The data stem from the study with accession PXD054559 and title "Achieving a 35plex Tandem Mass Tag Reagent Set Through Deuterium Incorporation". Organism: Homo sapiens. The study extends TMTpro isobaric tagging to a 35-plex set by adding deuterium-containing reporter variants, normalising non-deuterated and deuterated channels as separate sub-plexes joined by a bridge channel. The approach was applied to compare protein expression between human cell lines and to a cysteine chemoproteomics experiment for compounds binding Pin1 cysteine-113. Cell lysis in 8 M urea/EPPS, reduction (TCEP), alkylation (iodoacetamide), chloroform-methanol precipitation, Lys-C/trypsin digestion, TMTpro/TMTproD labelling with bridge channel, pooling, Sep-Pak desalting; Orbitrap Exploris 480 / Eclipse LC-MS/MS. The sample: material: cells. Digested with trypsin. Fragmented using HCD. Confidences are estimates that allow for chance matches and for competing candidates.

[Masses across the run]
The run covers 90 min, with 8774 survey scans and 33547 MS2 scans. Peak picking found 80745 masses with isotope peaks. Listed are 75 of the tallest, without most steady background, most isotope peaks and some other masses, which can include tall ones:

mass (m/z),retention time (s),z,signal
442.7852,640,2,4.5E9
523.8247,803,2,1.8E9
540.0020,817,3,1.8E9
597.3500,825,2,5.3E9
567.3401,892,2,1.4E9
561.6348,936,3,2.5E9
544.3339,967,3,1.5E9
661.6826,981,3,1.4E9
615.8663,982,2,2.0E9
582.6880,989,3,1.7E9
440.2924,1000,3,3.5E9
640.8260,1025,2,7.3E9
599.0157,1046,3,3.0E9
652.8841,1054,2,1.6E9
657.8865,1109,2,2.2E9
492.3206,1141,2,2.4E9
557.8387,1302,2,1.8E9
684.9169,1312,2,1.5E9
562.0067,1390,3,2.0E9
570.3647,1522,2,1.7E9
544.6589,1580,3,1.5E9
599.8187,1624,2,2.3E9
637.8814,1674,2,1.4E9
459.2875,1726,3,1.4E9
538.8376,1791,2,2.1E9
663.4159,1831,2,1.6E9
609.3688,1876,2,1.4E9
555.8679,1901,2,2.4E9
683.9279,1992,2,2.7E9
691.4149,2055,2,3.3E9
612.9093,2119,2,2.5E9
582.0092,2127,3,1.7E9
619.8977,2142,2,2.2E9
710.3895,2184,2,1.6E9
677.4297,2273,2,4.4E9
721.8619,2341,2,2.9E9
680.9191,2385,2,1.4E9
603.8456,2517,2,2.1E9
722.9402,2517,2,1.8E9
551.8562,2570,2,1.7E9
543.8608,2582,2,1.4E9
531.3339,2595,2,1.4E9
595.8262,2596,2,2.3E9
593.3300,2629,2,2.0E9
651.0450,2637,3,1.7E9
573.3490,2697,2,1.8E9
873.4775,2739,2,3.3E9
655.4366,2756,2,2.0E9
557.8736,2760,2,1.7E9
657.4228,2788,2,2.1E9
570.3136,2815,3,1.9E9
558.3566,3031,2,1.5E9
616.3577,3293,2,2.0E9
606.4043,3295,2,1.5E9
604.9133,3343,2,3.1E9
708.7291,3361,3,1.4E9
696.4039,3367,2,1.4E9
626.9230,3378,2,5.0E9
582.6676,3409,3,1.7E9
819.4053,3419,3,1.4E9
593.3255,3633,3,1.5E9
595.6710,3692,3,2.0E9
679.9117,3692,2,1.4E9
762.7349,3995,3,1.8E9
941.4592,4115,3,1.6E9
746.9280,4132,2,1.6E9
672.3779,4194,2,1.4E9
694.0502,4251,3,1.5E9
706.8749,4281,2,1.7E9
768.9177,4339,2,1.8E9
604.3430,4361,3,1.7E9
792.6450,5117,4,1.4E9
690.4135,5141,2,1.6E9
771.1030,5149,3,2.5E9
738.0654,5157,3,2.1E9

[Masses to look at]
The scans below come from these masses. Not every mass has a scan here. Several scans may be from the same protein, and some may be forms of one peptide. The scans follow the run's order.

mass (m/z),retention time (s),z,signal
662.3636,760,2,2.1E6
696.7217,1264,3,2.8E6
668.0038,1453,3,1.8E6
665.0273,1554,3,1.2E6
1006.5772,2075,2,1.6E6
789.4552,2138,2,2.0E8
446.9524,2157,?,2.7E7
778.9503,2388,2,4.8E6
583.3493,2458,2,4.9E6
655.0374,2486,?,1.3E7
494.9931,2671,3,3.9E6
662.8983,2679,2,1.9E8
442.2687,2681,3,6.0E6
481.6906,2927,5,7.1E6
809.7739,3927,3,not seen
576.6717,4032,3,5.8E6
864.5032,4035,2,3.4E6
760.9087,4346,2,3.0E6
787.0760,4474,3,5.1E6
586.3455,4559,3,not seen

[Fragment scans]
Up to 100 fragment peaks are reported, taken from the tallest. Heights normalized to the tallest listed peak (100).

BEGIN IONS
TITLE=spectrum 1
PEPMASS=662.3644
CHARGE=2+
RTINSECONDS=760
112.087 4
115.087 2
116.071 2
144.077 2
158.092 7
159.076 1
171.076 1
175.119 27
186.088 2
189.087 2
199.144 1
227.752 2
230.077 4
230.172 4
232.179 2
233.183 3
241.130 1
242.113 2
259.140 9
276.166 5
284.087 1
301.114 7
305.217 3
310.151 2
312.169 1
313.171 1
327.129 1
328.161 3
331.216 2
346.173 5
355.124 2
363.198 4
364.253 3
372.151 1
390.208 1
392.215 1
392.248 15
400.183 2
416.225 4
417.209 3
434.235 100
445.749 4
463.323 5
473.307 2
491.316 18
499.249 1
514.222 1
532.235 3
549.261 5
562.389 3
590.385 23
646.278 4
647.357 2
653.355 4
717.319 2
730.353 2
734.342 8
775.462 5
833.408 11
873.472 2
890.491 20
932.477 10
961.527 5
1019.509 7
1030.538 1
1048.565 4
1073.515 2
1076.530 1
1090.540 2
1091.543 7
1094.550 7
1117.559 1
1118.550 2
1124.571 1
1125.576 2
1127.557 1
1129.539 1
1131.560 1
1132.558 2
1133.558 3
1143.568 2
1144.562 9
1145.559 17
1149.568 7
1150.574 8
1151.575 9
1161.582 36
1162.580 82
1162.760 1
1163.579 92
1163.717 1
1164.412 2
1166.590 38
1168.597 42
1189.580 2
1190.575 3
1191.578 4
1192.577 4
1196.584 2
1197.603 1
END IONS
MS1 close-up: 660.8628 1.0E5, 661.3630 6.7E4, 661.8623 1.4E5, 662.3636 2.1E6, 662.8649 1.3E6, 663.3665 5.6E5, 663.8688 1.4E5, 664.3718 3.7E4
Call: [TMTpro]-SVVANDASTR
Probability: 99%
Protein: tRNA (guanine(26)-N(2))-dimethyltransferase (TRMT1, Q9NXH9)
Peak identities:
112.087,imm R-NH3
158.092,y1-NH3
159.076,int(AS)
171.076,int(ST-H2O)
175.119,y1
186.088,int(AN)
189.087,int(ST)
199.144,int(VV)
230.077,int(ND)
259.140,y2-NH3
276.166,y2
301.114,int(AND)
346.173,y3-NH3
363.198,y3
364.253,a1
372.151,int(ANDA)
392.248,b1
400.183,int(VAND)
416.225,y4-H2O
417.209,y8²⁺
434.235,y4
463.323,a2
473.307,b2-H2O
491.316,b2
532.235,y5-NH3
549.261,y5
562.389,a3
590.385,b3
646.278,y6-NH3
653.355,p-H2O²⁺
717.319,y7-NH3
734.342,y7
775.462,b5
833.408,y8
890.491,b6
932.477,y9
961.527,b7
1030.538,b8-H2O
1048.565,b8

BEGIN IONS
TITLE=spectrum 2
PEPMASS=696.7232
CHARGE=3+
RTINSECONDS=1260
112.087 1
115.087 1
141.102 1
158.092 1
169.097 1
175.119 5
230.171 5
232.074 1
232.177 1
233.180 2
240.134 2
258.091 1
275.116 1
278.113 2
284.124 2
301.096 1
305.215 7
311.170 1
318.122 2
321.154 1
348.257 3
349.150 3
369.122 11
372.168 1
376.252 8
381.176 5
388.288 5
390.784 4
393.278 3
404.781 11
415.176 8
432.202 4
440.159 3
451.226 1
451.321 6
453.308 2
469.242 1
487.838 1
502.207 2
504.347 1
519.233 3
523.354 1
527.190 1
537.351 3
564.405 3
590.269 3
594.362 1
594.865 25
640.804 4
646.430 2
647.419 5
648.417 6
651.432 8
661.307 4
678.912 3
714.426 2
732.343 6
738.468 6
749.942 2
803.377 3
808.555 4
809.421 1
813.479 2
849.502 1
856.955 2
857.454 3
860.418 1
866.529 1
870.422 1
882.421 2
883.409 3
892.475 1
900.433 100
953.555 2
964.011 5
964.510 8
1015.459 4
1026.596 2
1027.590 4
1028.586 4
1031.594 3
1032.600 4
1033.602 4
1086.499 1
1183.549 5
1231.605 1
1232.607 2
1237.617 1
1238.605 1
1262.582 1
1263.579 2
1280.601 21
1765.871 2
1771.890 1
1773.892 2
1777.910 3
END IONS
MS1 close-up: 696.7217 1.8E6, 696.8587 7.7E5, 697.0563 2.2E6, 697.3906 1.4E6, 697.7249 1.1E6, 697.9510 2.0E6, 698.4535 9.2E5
Call: [TMTpro]-AK[TMTpro]PPADPAAAASPC[Carbamidomethyl]R
Probability: 99%
Protein: Egl nine homolog 1 (EGLN1, Q9GZT9)
Peak identities:
112.087,imm R-NH3
141.102,int(PA-CO)
158.092,y1-NH3
169.097,int(PA)
175.119,y1
240.134,int(PAA)
258.091,int(PC[Carbamidomethyl])
284.124,int(PAD)
305.215,tag ion
311.170,int(PAAA)
318.122,y2-NH3
348.257,a1
376.252,b1
381.176,int(PPAD)
404.781,b2²⁺
415.176,y3-NH3
432.202,y3
453.308,b3²⁺
469.242,int(PAAAAS)
502.207,y4-NH3
519.233,y4
537.351,b5²⁺
590.269,y5
594.865,b6²⁺
640.804,y13²⁺
661.307,y6
678.912,b8²⁺
714.426,b9²⁺
732.343,y7
749.942,b10²⁺
803.377,y8
808.555,b2
856.955,y14²⁺
857.454,y14²⁺ 13C
882.421,y9-H2O
883.409,y9-NH3
900.433,y9
1015.459,y10
1086.499,y11
1183.549,y12
1262.582,y13-H2O
1263.579,y13-NH3
1280.601,y13

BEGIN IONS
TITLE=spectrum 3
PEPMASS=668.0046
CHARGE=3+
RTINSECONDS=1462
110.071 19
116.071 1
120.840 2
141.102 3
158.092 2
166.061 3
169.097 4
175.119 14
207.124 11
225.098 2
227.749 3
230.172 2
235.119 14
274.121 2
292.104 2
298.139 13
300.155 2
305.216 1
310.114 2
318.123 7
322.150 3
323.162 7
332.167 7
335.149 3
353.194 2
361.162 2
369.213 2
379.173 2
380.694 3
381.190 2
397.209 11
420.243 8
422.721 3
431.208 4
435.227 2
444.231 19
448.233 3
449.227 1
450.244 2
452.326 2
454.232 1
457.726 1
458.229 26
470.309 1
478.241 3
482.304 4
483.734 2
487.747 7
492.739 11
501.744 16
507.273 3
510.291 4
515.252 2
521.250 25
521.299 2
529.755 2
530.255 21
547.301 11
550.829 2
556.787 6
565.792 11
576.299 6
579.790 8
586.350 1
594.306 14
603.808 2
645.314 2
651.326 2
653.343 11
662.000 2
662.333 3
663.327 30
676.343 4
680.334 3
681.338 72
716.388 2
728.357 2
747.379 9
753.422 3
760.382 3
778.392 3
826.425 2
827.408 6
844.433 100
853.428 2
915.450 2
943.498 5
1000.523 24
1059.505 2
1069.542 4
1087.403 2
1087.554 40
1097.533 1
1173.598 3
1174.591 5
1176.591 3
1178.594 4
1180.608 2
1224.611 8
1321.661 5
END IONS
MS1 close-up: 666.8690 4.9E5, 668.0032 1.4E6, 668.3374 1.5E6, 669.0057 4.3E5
Call: [TMTpro]-DSSSPHSGVPAEVLC[Carbamidomethyl]R
Probability: 99%
Protein: DNA-directed RNA polymerase III subunit RPC5 (POLR3E, Q9NVU0)
Peak identities:
110.071,imm H
141.102,int(PA-CO)
158.092,y1-NH3
169.097,int(PA)
175.119,y1
207.124,int(PH-CO)
225.098,int(HS)
235.119,int(PH)
274.121,int(LC[Carbamidomethyl])
298.139,int(PAE)
300.155,int(AEV)
305.216,tag ion
318.123,y2-NH3
322.150,int(SPH)
335.149,y2
379.173,int(PHSG)
381.190,int(HSGV)
397.209,int(VPAE)
420.243,b1
422.721,y7²⁺
431.208,y3-NH3
448.233,y3
449.227,b6-H2O²⁺
458.229,b6²⁺
478.241,int(PHSGV)
492.739,b7-H2O²⁺
501.744,b7²⁺
507.273,b2
510.291,int(PAEVL)
521.250,b8-H2O²⁺
530.255,b8²⁺
547.301,y4
576.299,b3-H2O
579.790,b9²⁺
594.306,b3
603.808,y11-H2O²⁺
653.343,a4
662.000,p-H2O³⁺
662.333,p-NH3³⁺
663.327,b4-H2O
676.343,y5
681.338,b4
728.357,b12²⁺
747.379,y6
760.382,b5-H2O
778.392,b5
826.425,y7-H2O
827.408,y7-NH3
844.433,y7
915.450,b6
943.498,y8
1000.523,y9
1059.505,b8
1069.542,y10-H2O
1087.554,y10
1224.611,y11
1321.661,y12

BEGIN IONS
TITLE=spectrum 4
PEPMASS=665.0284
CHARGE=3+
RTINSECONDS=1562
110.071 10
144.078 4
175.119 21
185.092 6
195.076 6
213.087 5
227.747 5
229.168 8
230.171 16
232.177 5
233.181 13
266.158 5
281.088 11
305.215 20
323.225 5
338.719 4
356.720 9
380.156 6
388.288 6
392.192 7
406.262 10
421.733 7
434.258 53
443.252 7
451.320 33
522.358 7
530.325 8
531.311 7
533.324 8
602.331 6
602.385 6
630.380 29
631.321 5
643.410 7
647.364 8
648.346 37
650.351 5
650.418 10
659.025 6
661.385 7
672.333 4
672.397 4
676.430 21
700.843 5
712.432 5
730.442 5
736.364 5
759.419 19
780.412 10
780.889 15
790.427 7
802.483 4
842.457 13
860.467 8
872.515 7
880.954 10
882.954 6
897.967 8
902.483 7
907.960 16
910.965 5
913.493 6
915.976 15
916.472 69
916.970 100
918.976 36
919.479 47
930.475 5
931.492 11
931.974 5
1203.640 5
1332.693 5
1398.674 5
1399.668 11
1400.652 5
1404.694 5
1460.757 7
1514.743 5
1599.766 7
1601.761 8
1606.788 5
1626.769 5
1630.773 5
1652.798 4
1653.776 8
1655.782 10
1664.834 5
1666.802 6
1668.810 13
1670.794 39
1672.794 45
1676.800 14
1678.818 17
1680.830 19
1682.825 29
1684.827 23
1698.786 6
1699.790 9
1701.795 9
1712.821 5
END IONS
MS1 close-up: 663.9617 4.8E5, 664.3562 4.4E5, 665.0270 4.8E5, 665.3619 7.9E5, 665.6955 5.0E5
Call: [TMTpro]-EVQETTVTEGAAK[TMTpro] with a sodium ion in place of a proton (+21.982 Da); the site is not settled
Probability: 40%
Protein: tRNA (guanine(26)-N(2))-dimethyltransferase (TRMT1, Q9NXH9), if the peptide is right
Peak identities:
305.215,tag ion
406.262,a1
434.258,b1
451.320,y1
522.358,y2
533.324,b2
602.331,y9²⁺
650.418,y4
659.025,p-H2O³⁺
661.385,b3
780.412,y12²⁺
790.427,b4
902.483,y6
1203.640,y9
1332.693,y10
1460.757,y11

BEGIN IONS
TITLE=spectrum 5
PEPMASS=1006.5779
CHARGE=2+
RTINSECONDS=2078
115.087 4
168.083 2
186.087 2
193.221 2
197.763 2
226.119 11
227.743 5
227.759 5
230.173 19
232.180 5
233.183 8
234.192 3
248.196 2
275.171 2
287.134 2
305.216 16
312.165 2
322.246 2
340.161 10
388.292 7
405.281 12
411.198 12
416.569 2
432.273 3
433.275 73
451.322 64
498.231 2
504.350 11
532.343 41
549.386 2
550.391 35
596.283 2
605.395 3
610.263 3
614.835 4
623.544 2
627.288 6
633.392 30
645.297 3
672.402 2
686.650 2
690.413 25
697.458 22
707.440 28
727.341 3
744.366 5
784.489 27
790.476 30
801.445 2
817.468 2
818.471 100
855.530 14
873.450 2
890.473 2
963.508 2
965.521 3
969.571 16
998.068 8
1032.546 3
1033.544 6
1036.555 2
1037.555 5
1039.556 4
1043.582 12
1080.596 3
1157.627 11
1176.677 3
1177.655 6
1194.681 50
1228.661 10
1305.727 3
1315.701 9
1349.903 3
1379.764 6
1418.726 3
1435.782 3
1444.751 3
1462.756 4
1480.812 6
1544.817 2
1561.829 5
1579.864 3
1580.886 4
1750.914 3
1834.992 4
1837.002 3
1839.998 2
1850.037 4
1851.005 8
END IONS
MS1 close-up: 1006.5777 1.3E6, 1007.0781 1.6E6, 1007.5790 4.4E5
Call: [TMTpro]-QVTGQPQNASFVK[TMTpro]
Probability: 99%
Protein: Torsin-1A-interacting protein 1 (TOR1AIP1, Q5JTV8)
Peak identities:
186.087,int(GQ)
226.119,int(QP)
287.134,int(TGQ)
305.216,tag ion
340.161,int(PQN)
405.281,a1
411.198,int(GQPQ)
433.275,b1
451.322,y1
498.231,int(PQNAS)
504.350,a2
532.343,b2
550.391,y2
605.395,a3
633.392,b3
645.297,int(PQNASF)
672.402,b4-H2O
690.413,b4
697.458,y3
784.489,y4
790.476,a5
801.445,b5-NH3
818.471,b5
855.530,y5
969.571,y6
998.068,p-NH3²⁺
1043.582,b7
1080.596,y7-NH3
1157.627,b8
1176.677,y8-H2O
1177.655,y8-NH3
1194.681,y8
1228.661,b9
1305.727,y9-NH3
1315.701,b10
1379.764,y10
1444.751,b11-H2O
1462.756,b11
1480.812,y11
1544.817,b12-NH3
1561.829,b12
1579.864,y12

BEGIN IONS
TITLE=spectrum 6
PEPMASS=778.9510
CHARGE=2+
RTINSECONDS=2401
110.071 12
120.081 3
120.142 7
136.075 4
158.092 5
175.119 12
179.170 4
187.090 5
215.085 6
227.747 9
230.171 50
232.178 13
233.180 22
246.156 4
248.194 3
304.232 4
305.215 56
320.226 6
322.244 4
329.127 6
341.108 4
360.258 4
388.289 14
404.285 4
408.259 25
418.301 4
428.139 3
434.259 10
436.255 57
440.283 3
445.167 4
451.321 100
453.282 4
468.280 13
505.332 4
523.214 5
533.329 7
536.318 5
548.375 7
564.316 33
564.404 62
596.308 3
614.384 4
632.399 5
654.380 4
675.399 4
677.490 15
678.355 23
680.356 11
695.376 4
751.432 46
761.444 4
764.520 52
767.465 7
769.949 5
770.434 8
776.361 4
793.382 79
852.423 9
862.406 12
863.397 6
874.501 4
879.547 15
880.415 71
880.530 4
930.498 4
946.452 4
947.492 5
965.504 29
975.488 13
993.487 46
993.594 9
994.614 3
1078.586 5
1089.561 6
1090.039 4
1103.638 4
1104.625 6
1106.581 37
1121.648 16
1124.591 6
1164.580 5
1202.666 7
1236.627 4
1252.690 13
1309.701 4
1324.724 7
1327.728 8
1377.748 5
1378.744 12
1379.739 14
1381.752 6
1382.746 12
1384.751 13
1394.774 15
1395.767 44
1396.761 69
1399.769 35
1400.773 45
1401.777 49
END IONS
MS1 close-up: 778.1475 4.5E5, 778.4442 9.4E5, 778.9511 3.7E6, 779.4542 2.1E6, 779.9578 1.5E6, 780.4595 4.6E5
Call: [TMTpro]-MQNDSILK[TMTpro]
Probability: 99%
Protein: Torsin-1A-interacting protein 1 (TOR1AIP1, Q5JTV8)
Peak identities:
305.215,tag ion
408.259,a1
436.255,b1
445.167,int(QNDS)
451.321,y1
536.318,a2
564.316,b2
564.404,y2
677.490,y3
678.355,b3
764.520,y4
769.949,p-H2O²⁺
770.434,p-NH3²⁺
776.361,b4-NH3
793.382,b4
852.423,a5
862.406,b5-H2O
879.547,y5
880.415,b5
975.488,b6-H2O
993.594,y6
1078.586,a7
1089.561,b7-NH3
1103.638,y7-H2O
1104.625,y7-NH3
1106.581,b7
1121.648,y7

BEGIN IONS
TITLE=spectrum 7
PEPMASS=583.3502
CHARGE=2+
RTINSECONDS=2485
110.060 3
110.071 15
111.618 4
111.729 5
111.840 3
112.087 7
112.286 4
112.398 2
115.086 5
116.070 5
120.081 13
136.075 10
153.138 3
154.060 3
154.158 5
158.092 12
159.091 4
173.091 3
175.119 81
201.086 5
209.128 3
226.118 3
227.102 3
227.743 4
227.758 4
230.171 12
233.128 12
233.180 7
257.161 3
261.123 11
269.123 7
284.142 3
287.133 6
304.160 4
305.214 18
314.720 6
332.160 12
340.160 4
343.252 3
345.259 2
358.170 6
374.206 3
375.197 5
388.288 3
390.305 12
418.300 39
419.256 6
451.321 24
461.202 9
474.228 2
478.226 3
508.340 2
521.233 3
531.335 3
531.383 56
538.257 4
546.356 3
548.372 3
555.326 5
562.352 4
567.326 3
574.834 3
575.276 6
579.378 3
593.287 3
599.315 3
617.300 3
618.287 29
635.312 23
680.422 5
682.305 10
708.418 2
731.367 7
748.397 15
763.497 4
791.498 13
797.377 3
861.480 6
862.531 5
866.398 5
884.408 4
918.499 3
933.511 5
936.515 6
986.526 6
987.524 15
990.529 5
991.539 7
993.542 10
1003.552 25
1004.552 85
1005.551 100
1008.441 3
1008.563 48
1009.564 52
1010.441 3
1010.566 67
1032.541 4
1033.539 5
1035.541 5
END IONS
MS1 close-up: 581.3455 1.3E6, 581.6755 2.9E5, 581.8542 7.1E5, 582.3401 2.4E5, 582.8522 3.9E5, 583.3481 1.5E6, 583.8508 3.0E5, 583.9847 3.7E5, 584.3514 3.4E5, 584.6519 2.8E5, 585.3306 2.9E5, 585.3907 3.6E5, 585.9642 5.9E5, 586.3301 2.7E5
Call: [TMTpro]-LLPYAER
Probability: 90%
Protein: Proteasome activator complex subunit 4 (PSME4, Q14997)
Peak identities:
112.087,imm R-NH3
136.075,imm Y
158.092,y1-NH3
175.119,y1
261.123,y4-NH3²⁺
287.133,y2-NH3
304.160,y2
305.214,tag ion
332.160,int(PYA)
358.170,y3-NH3
374.206,int(LPY)
375.197,y3
390.305,a1
418.300,b1
461.202,int(PYAE)
521.233,y4-NH3
531.383,b2
538.257,y4
574.834,p-NH3²⁺
617.300,y5-H2O
618.287,y5-NH3
635.312,y5
731.367,y6-NH3
748.397,y6
763.497,a4
791.498,b4
862.531,b5

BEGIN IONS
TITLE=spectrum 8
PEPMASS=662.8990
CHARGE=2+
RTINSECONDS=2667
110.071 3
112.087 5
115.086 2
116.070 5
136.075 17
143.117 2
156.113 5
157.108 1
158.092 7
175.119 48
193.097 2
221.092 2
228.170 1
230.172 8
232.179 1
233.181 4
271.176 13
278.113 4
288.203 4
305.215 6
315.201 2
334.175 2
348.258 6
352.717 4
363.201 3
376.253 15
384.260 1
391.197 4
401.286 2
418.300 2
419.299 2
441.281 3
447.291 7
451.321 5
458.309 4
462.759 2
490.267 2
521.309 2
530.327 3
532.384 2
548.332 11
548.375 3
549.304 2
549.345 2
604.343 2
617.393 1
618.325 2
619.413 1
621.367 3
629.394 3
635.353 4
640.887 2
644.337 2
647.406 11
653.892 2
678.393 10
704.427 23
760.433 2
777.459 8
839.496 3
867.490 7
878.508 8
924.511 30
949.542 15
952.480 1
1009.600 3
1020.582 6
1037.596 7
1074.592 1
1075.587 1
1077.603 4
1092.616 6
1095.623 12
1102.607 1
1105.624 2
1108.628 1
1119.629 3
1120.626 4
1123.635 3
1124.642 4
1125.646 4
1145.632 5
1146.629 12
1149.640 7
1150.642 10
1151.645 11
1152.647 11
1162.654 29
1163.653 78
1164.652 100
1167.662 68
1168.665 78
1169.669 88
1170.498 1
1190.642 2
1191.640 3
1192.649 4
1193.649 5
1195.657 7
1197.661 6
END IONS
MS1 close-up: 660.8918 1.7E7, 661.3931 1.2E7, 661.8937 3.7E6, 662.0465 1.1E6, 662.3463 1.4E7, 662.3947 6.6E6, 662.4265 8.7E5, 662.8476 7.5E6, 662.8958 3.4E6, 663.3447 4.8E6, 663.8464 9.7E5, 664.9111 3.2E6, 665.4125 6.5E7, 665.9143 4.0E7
Call: [TMTpro]-AATVGYGILR
Probability: 99%
Protein: Isoaspartyl peptidase/L-asparaginase (ASRGL1, Q7L266)
Peak identities:
112.087,imm R-NH3
136.075,imm Y
157.108,y1-H2O
158.092,y1-NH3
175.119,y1
271.176,y2-NH3
278.113,int(GYG)
288.203,y2
305.215,tag ion
334.175,int(YGI)
348.258,a1
376.253,b1
384.260,y3-NH3
391.197,int(GYGI)
401.286,y3
419.299,a2
441.281,y4-NH3
447.291,b2
458.309,y4
530.327,b3-H2O
548.332,b3
604.343,y5-NH3
619.413,a4
621.367,y5
629.394,b4-H2O
647.406,b4
653.892,p-H2O²⁺
678.393,y6
704.427,b5
760.433,y7-NH3
777.459,y7
839.496,a6
867.490,b6
878.508,y8
924.511,b7
949.542,y9
1009.600,a8
1037.596,b8

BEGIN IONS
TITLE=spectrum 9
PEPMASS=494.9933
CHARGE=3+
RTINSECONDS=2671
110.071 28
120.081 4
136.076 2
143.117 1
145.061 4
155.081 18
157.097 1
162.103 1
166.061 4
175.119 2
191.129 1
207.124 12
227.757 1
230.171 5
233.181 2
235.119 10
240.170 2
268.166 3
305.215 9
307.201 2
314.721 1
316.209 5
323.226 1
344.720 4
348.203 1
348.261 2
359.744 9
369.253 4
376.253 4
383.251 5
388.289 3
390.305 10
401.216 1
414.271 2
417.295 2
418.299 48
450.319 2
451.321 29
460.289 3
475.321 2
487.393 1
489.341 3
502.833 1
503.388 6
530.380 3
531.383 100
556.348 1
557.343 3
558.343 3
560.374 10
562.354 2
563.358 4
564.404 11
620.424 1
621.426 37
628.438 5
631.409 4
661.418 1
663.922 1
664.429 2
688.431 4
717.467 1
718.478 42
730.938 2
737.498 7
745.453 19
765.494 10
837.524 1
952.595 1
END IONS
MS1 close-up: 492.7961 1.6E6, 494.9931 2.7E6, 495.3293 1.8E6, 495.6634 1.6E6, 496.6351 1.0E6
Call: [TMTpro]-ILPYQLK[TMTpro]
Probability: 90%
Protein: Protein phosphatase 1 regulatory subunit 21 (PPP1R21, Q6ZMI0)
Peak identities:
136.076,imm Y
305.215,tag ion
390.305,a1
418.299,b1
451.321,y1
503.388,a2
531.383,b2
564.404,y2
628.438,b3

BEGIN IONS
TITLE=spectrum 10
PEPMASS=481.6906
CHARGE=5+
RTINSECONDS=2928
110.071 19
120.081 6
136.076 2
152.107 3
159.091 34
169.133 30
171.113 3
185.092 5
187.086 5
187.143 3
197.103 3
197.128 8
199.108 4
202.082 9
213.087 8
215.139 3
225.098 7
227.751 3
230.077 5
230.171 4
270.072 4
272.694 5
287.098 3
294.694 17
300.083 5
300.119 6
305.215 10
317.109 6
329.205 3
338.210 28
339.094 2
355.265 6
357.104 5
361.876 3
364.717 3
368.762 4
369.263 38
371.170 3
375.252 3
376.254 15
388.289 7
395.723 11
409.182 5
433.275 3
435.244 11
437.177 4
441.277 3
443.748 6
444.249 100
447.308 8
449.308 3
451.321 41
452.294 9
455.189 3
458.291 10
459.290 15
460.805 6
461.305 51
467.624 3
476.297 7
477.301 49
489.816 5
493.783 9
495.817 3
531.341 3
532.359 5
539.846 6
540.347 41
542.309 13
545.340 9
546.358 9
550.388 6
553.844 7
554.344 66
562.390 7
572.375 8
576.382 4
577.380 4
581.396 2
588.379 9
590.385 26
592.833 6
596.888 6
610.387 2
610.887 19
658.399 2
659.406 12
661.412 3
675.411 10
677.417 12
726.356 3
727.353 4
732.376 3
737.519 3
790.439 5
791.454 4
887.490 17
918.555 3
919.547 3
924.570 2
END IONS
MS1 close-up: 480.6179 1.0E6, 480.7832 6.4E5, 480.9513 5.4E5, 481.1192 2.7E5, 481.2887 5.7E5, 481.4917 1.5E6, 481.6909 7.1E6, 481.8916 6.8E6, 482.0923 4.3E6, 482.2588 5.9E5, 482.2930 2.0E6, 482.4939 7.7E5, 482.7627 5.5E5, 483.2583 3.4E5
Call: [TMTpro]-K[TMTpro]PSWLTPVPDSHK[TMTpro]
Probability: 99%
Protein: Proteasome activator complex subunit 4 (PSME4, Q14997)
Peak identities:
110.071,imm H
159.091,imm W
169.133,int(PV-CO)
171.113,int(TP-CO)
185.092,int(PS)
187.143,int(LT-CO)
197.103,int(SH-CO)
197.128,int(PV)
199.108,int(TP)
213.087,int(PD)
215.139,int(LT)
225.098,int(SH)
294.694,y2²⁺
300.119,int(PDS)
305.215,tag ion
329.205,y3-H2O²⁺
338.210,y3²⁺
361.876,y7³⁺
369.263,b1²⁺
371.170,int(PSW)
395.723,y4²⁺
435.244,y5-H2O²⁺
437.177,int(PDSH)
444.249,y5²⁺
451.321,y1
452.294,b3-H2O²⁺
461.305,b3²⁺
493.783,y6²⁺
542.309,y7²⁺
545.340,b4-H2O²⁺
554.344,b4²⁺
588.379,y2
592.833,y8²⁺
610.887,b5²⁺
661.412,b6²⁺
675.411,y3
737.519,b1
790.439,y4
887.490,y5

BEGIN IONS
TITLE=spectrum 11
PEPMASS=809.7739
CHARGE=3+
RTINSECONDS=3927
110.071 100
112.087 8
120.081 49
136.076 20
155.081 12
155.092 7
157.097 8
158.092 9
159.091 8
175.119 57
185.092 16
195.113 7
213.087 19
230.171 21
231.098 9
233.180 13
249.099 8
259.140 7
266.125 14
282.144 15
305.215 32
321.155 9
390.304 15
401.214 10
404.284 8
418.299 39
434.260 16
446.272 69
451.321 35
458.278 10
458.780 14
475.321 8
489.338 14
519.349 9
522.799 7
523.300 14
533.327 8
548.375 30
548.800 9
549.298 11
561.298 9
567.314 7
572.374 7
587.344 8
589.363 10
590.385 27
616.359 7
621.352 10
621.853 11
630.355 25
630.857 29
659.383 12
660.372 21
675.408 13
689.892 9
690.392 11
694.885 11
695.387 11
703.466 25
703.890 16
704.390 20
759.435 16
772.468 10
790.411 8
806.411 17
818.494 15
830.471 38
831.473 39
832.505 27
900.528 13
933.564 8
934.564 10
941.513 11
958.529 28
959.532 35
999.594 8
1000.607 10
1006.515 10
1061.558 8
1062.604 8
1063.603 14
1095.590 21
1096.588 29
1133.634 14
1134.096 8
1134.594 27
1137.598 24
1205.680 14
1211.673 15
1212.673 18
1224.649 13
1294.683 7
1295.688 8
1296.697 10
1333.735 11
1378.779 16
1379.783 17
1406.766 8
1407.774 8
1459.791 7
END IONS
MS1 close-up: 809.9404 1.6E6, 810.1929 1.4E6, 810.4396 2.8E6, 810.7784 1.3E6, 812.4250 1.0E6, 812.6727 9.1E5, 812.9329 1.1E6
Call: [TMTpro]-LATLETEAAQHQAVVDGLTR
Probability: 99%
Protein: Protein phosphatase 1 regulatory subunit 21 (PPP1R21, Q6ZMI0)
Peak identities:
110.071,imm H
112.087,imm R-NH3
158.092,y1-NH3
175.119,y1
259.140,y2-NH3
305.215,tag ion
390.304,a1
418.299,b1
446.272,y4
489.338,b2
561.298,y5
572.374,b3-H2O
590.385,b3
660.372,y6
703.466,b4
759.435,y7
830.471,y8
831.473,y8 13C
832.505,b5
933.564,b6
941.513,y9-NH3
958.529,y9
1062.604,b7
1095.590,y10
1133.634,b8
1294.683,y12
1295.688,y12 13C
1296.697,y12 13C2

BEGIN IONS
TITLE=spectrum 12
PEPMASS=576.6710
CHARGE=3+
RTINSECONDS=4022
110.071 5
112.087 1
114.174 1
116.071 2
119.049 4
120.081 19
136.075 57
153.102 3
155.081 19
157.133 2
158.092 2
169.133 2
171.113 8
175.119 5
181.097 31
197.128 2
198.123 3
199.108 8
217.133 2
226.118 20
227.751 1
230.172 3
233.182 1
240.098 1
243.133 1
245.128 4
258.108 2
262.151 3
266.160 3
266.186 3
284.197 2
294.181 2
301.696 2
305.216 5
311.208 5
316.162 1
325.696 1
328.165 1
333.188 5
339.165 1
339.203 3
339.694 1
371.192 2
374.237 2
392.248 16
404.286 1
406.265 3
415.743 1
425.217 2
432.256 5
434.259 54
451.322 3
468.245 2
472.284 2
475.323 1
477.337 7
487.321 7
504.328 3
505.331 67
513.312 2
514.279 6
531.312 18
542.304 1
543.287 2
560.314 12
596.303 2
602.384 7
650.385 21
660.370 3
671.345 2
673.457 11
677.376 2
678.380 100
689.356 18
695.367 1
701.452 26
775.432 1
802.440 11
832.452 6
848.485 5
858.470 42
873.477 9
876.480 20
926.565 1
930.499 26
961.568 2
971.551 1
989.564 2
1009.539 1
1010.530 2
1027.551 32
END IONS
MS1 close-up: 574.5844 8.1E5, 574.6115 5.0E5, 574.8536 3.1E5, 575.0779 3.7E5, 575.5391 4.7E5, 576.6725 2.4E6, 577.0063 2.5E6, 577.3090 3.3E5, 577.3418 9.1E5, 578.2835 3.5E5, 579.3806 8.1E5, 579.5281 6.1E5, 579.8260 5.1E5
Call: [TMTpro]-SLPVPGALEQVASR
Probability: 99%
Protein: Isoform 3 of Protein Wiz (WIZ, O95785-3) (or a close relative)
Peak identities:
112.087,imm R-NH3
158.092,y1-NH3
175.119,y1
226.118,int(PGA)
262.151,y2
294.181,int(PVP)
305.216,tag ion
316.162,y3-NH3
333.188,y3
339.203,int(PGAL)
371.192,int(LEQ)
392.248,b1
432.256,y4
468.245,int(PGALE)
477.337,a2
487.321,b2-H2O
505.331,b2
514.279,y10²⁺
542.304,y5-H2O
543.287,y5-NH3
560.314,y5
596.303,int(PGALEQ)
602.384,b3
660.370,y13-NH3²⁺
671.345,y6-H2O
673.457,a4
689.356,y6
701.452,b4
802.440,y7
873.477,y8
926.565,b7
930.499,y9
1009.539,y10-H2O
1010.530,y10-NH3
1027.551,y10

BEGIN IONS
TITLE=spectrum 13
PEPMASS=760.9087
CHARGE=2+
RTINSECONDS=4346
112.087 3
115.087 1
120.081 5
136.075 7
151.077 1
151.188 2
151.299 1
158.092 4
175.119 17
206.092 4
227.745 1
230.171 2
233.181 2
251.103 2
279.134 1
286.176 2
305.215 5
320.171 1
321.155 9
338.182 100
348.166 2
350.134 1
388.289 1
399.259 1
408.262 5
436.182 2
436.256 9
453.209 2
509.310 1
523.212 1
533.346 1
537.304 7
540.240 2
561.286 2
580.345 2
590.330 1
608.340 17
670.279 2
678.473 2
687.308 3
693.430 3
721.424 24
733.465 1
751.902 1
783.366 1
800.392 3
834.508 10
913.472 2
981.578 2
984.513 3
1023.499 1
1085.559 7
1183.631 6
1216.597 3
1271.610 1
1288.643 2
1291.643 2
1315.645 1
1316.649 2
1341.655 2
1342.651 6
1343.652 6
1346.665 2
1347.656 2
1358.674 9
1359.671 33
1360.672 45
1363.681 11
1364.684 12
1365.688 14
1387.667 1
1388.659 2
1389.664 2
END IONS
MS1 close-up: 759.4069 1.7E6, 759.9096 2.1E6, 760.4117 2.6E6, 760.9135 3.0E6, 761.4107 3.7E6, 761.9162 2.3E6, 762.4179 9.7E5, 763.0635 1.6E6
Call: [TMTpro]-MTAIIFSDYR
Probability: 99%
Protein: Golgi apparatus protein 1 (GLG1, Q92896)
Peak identities:
112.087,imm R-NH3
120.081,imm F
136.075,imm Y
158.092,y1-NH3
175.119,y1
286.176,int(TAI)
305.215,tag ion
320.171,y2-H2O
321.155,y2-NH3
338.182,y2
350.134,int(FSD)
399.259,int(TAII)
408.262,a1
436.182,y3-NH3
436.256,b1
453.209,y3
509.310,a2
523.212,y4-NH3
537.304,b2
540.240,y4
580.345,a3
590.330,b3-H2O
608.340,b3
670.279,y5-NH3
687.308,y5
693.430,a4
721.424,b4
751.902,p-H2O²⁺
783.366,y6-NH3
800.392,y6
834.508,b5
913.472,y7
981.578,b6
984.513,y8
1085.559,y9
1183.631,b8

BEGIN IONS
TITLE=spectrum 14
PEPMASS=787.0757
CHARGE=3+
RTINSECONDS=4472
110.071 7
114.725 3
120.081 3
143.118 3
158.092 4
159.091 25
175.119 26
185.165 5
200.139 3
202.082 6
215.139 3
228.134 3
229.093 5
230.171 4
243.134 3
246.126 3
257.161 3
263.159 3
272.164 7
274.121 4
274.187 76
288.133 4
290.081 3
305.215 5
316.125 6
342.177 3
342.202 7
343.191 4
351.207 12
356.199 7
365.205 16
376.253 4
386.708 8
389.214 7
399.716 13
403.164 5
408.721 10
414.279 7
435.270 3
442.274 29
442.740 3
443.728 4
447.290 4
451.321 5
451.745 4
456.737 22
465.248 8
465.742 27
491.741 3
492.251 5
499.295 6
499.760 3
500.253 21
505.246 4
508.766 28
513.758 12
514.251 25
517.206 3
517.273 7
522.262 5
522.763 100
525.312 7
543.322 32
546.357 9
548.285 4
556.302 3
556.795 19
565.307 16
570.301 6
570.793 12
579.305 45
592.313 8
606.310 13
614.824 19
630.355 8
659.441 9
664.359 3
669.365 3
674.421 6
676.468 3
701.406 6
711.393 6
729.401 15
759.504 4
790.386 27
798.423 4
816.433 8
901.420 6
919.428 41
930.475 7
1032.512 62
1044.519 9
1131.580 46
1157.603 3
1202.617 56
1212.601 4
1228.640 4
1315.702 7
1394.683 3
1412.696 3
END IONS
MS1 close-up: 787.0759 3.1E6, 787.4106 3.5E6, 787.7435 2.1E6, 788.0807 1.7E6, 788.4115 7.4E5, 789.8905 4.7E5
Call: [TMTpro]-HTWSNNLAVLEC[Carbamidomethyl]LQDVR
Probability: 99%
Protein: Golgi apparatus protein 1 (GLG1, Q92896)
Peak identities:
110.071,imm H
158.092,y1-NH3
159.091,imm W
175.119,y1
200.139,int(NL-CO)
202.082,int(SN)
215.139,int(LE-CO)
228.134,int(NL)
229.093,int(NN)
243.134,int(LE)
246.126,int(C[Carbamidomethyl]L-CO)
257.161,y2-NH3
263.159,b2-H2O²⁺
272.164,b2²⁺
274.121,int(C[Carbamidomethyl]L)
274.187,y2
288.133,int(TW)
290.081,int(EC[Carbamidomethyl])
305.215,tag ion
316.125,int(SNN)
342.177,int(NNL)
342.202,int(VLE)
356.199,b3-H2O²⁺
365.205,b3²⁺
389.214,y3
399.716,b4-H2O²⁺
403.164,int(LEC[Carbamidomethyl])
408.721,b4²⁺
414.279,a1
442.274,b1
456.737,b5-H2O²⁺
465.742,b5²⁺
513.758,b6-H2O²⁺
514.251,b6-NH3²⁺
517.206,int(C[Carbamidomethyl]LQD)
517.273,y4
522.763,b6²⁺
525.312,b2-H2O
543.322,b2
570.301,b7-H2O²⁺
570.793,b7-NH3²⁺
579.305,b7²⁺
606.310,b8-NH3²⁺
614.824,b8²⁺
630.355,y5
664.359,b9²⁺
701.406,a3
711.393,b3-H2O
729.401,b3
790.386,y6
798.423,b4-H2O
816.433,b4
901.420,y7-H2O
919.428,y7
930.475,b5
1032.512,y8
1044.519,b6
1131.580,y9
1157.603,b7
1202.617,y10
1228.640,b8
1315.702,y11

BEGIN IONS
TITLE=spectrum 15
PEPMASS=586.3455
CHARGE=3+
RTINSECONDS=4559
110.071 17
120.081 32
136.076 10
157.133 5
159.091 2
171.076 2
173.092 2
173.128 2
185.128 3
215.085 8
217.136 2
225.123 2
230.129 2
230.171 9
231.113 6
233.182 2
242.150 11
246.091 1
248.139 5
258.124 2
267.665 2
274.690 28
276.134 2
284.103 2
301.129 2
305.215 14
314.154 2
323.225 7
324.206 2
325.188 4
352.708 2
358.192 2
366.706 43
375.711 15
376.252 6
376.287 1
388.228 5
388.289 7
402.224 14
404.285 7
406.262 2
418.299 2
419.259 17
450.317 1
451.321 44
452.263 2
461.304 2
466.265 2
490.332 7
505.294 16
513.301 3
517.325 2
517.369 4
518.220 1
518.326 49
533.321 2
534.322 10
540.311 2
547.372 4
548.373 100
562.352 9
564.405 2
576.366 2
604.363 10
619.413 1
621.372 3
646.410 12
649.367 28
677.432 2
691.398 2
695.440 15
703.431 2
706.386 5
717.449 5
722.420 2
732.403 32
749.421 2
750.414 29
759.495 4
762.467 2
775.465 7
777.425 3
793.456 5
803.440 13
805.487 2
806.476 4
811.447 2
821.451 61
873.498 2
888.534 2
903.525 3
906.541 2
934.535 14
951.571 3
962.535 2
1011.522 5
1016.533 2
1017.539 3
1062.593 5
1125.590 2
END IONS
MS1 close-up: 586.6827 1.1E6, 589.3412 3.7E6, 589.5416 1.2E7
Call: [TMTpro]-NVMTALQFPK[TMTpro]
Probability: 99%
Protein: DNA helicase B (HELB, Q8NG08)
Peak identities:
120.081,imm F
157.133,int(AL-CO)
173.092,int(TA)
185.128,int(AL)
242.150,int(LQ)
248.139,int(QF-CO)
274.690,y2²⁺
276.134,int(QF)
305.215,tag ion
419.259,b1
451.321,y1
490.332,a2
518.326,b2
548.373,y2
621.372,a3
649.367,b3
677.432,y3-H2O
695.440,y3
722.420,a4
732.403,b4-H2O
750.414,b4
793.456,a5
803.440,b5-H2O
805.487,y4-H2O
806.476,y4-NH3
821.451,b5
906.541,a6
934.535,b6
1062.593,b7

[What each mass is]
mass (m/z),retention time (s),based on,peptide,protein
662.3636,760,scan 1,[TMTpro]-SVVANDASTR,TRMT1
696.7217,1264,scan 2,[TMTpro]-AK[TMTpro]PPADPAAAASPC[Carbamidomethyl]R,EGLN1
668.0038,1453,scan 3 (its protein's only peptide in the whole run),[TMTpro]-DSSSPHSGVPAEVLC[Carbamidomethyl]R,POLR3E (rests on one peptide)
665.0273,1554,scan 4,[TMTpro]-EVQETTVTEGAAK[TMTpro] + a sodium ion in place of a proton (+21.982 Da) (site open) (only a guess),"TRMT1, if the peptide is right"
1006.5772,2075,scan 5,[TMTpro]-QVTGQPQNASFVK[TMTpro],TOR1AIP1
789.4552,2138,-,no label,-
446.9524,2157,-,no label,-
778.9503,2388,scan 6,[TMTpro]-MQNDSILK[TMTpro],TOR1AIP1
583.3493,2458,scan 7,[TMTpro]-LLPYAER,PSME4
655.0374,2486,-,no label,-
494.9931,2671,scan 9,[TMTpro]-ILPYQLK[TMTpro],PPP1R21
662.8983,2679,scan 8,[TMTpro]-AATVGYGILR,ASRGL1
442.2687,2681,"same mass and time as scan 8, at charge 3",[TMTpro]-AATVGYGILR,ASRGL1
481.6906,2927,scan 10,[TMTpro]-K[TMTpro]PSWLTPVPDSHK[TMTpro],PSME4
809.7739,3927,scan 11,[TMTpro]-LATLETEAAQHQAVVDGLTR,PPP1R21
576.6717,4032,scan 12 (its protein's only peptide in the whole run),[TMTpro]-SLPVPGALEQVASR,WIZ (or a close relative) (rests on one peptide)
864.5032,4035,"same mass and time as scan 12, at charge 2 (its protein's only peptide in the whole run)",[TMTpro]-SLPVPGALEQVASR,WIZ (or a close relative) (rests on one peptide)
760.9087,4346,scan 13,[TMTpro]-MTAIIFSDYR,GLG1
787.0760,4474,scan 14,[TMTpro]-HTWSNNLAVLEC[Carbamidomethyl]LQDVR,GLG1
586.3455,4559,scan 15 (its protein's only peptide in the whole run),[TMTpro]-NVMTALQFPK[TMTpro],HELB (rests on one peptide)

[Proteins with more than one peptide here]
- Scans 5 and 6: 2 peptides of Torsin-1A-interacting protein 1 (TOR1AIP1, Q5JTV8). These scans cover residues 301-308 and 322-334 of its 583 residues.
- Scans 7 and 10: 2 peptides of Proteasome activator complex subunit 4 (PSME4, Q14997). These scans cover residues 37-43 and 375-387 of its 1843 residues.
- Scans 9 and 11: 2 peptides of Protein phosphatase 1 regulatory subunit 21 (PPP1R21, Q6ZMI0). These scans cover residues 144-163 and 356-362 of its 780 residues.
- Scans 13 and 14: 2 peptides of Golgi apparatus protein 1 (GLG1, Q92896). These scans cover residues 129-145 and 223-232 of its 1179 residues.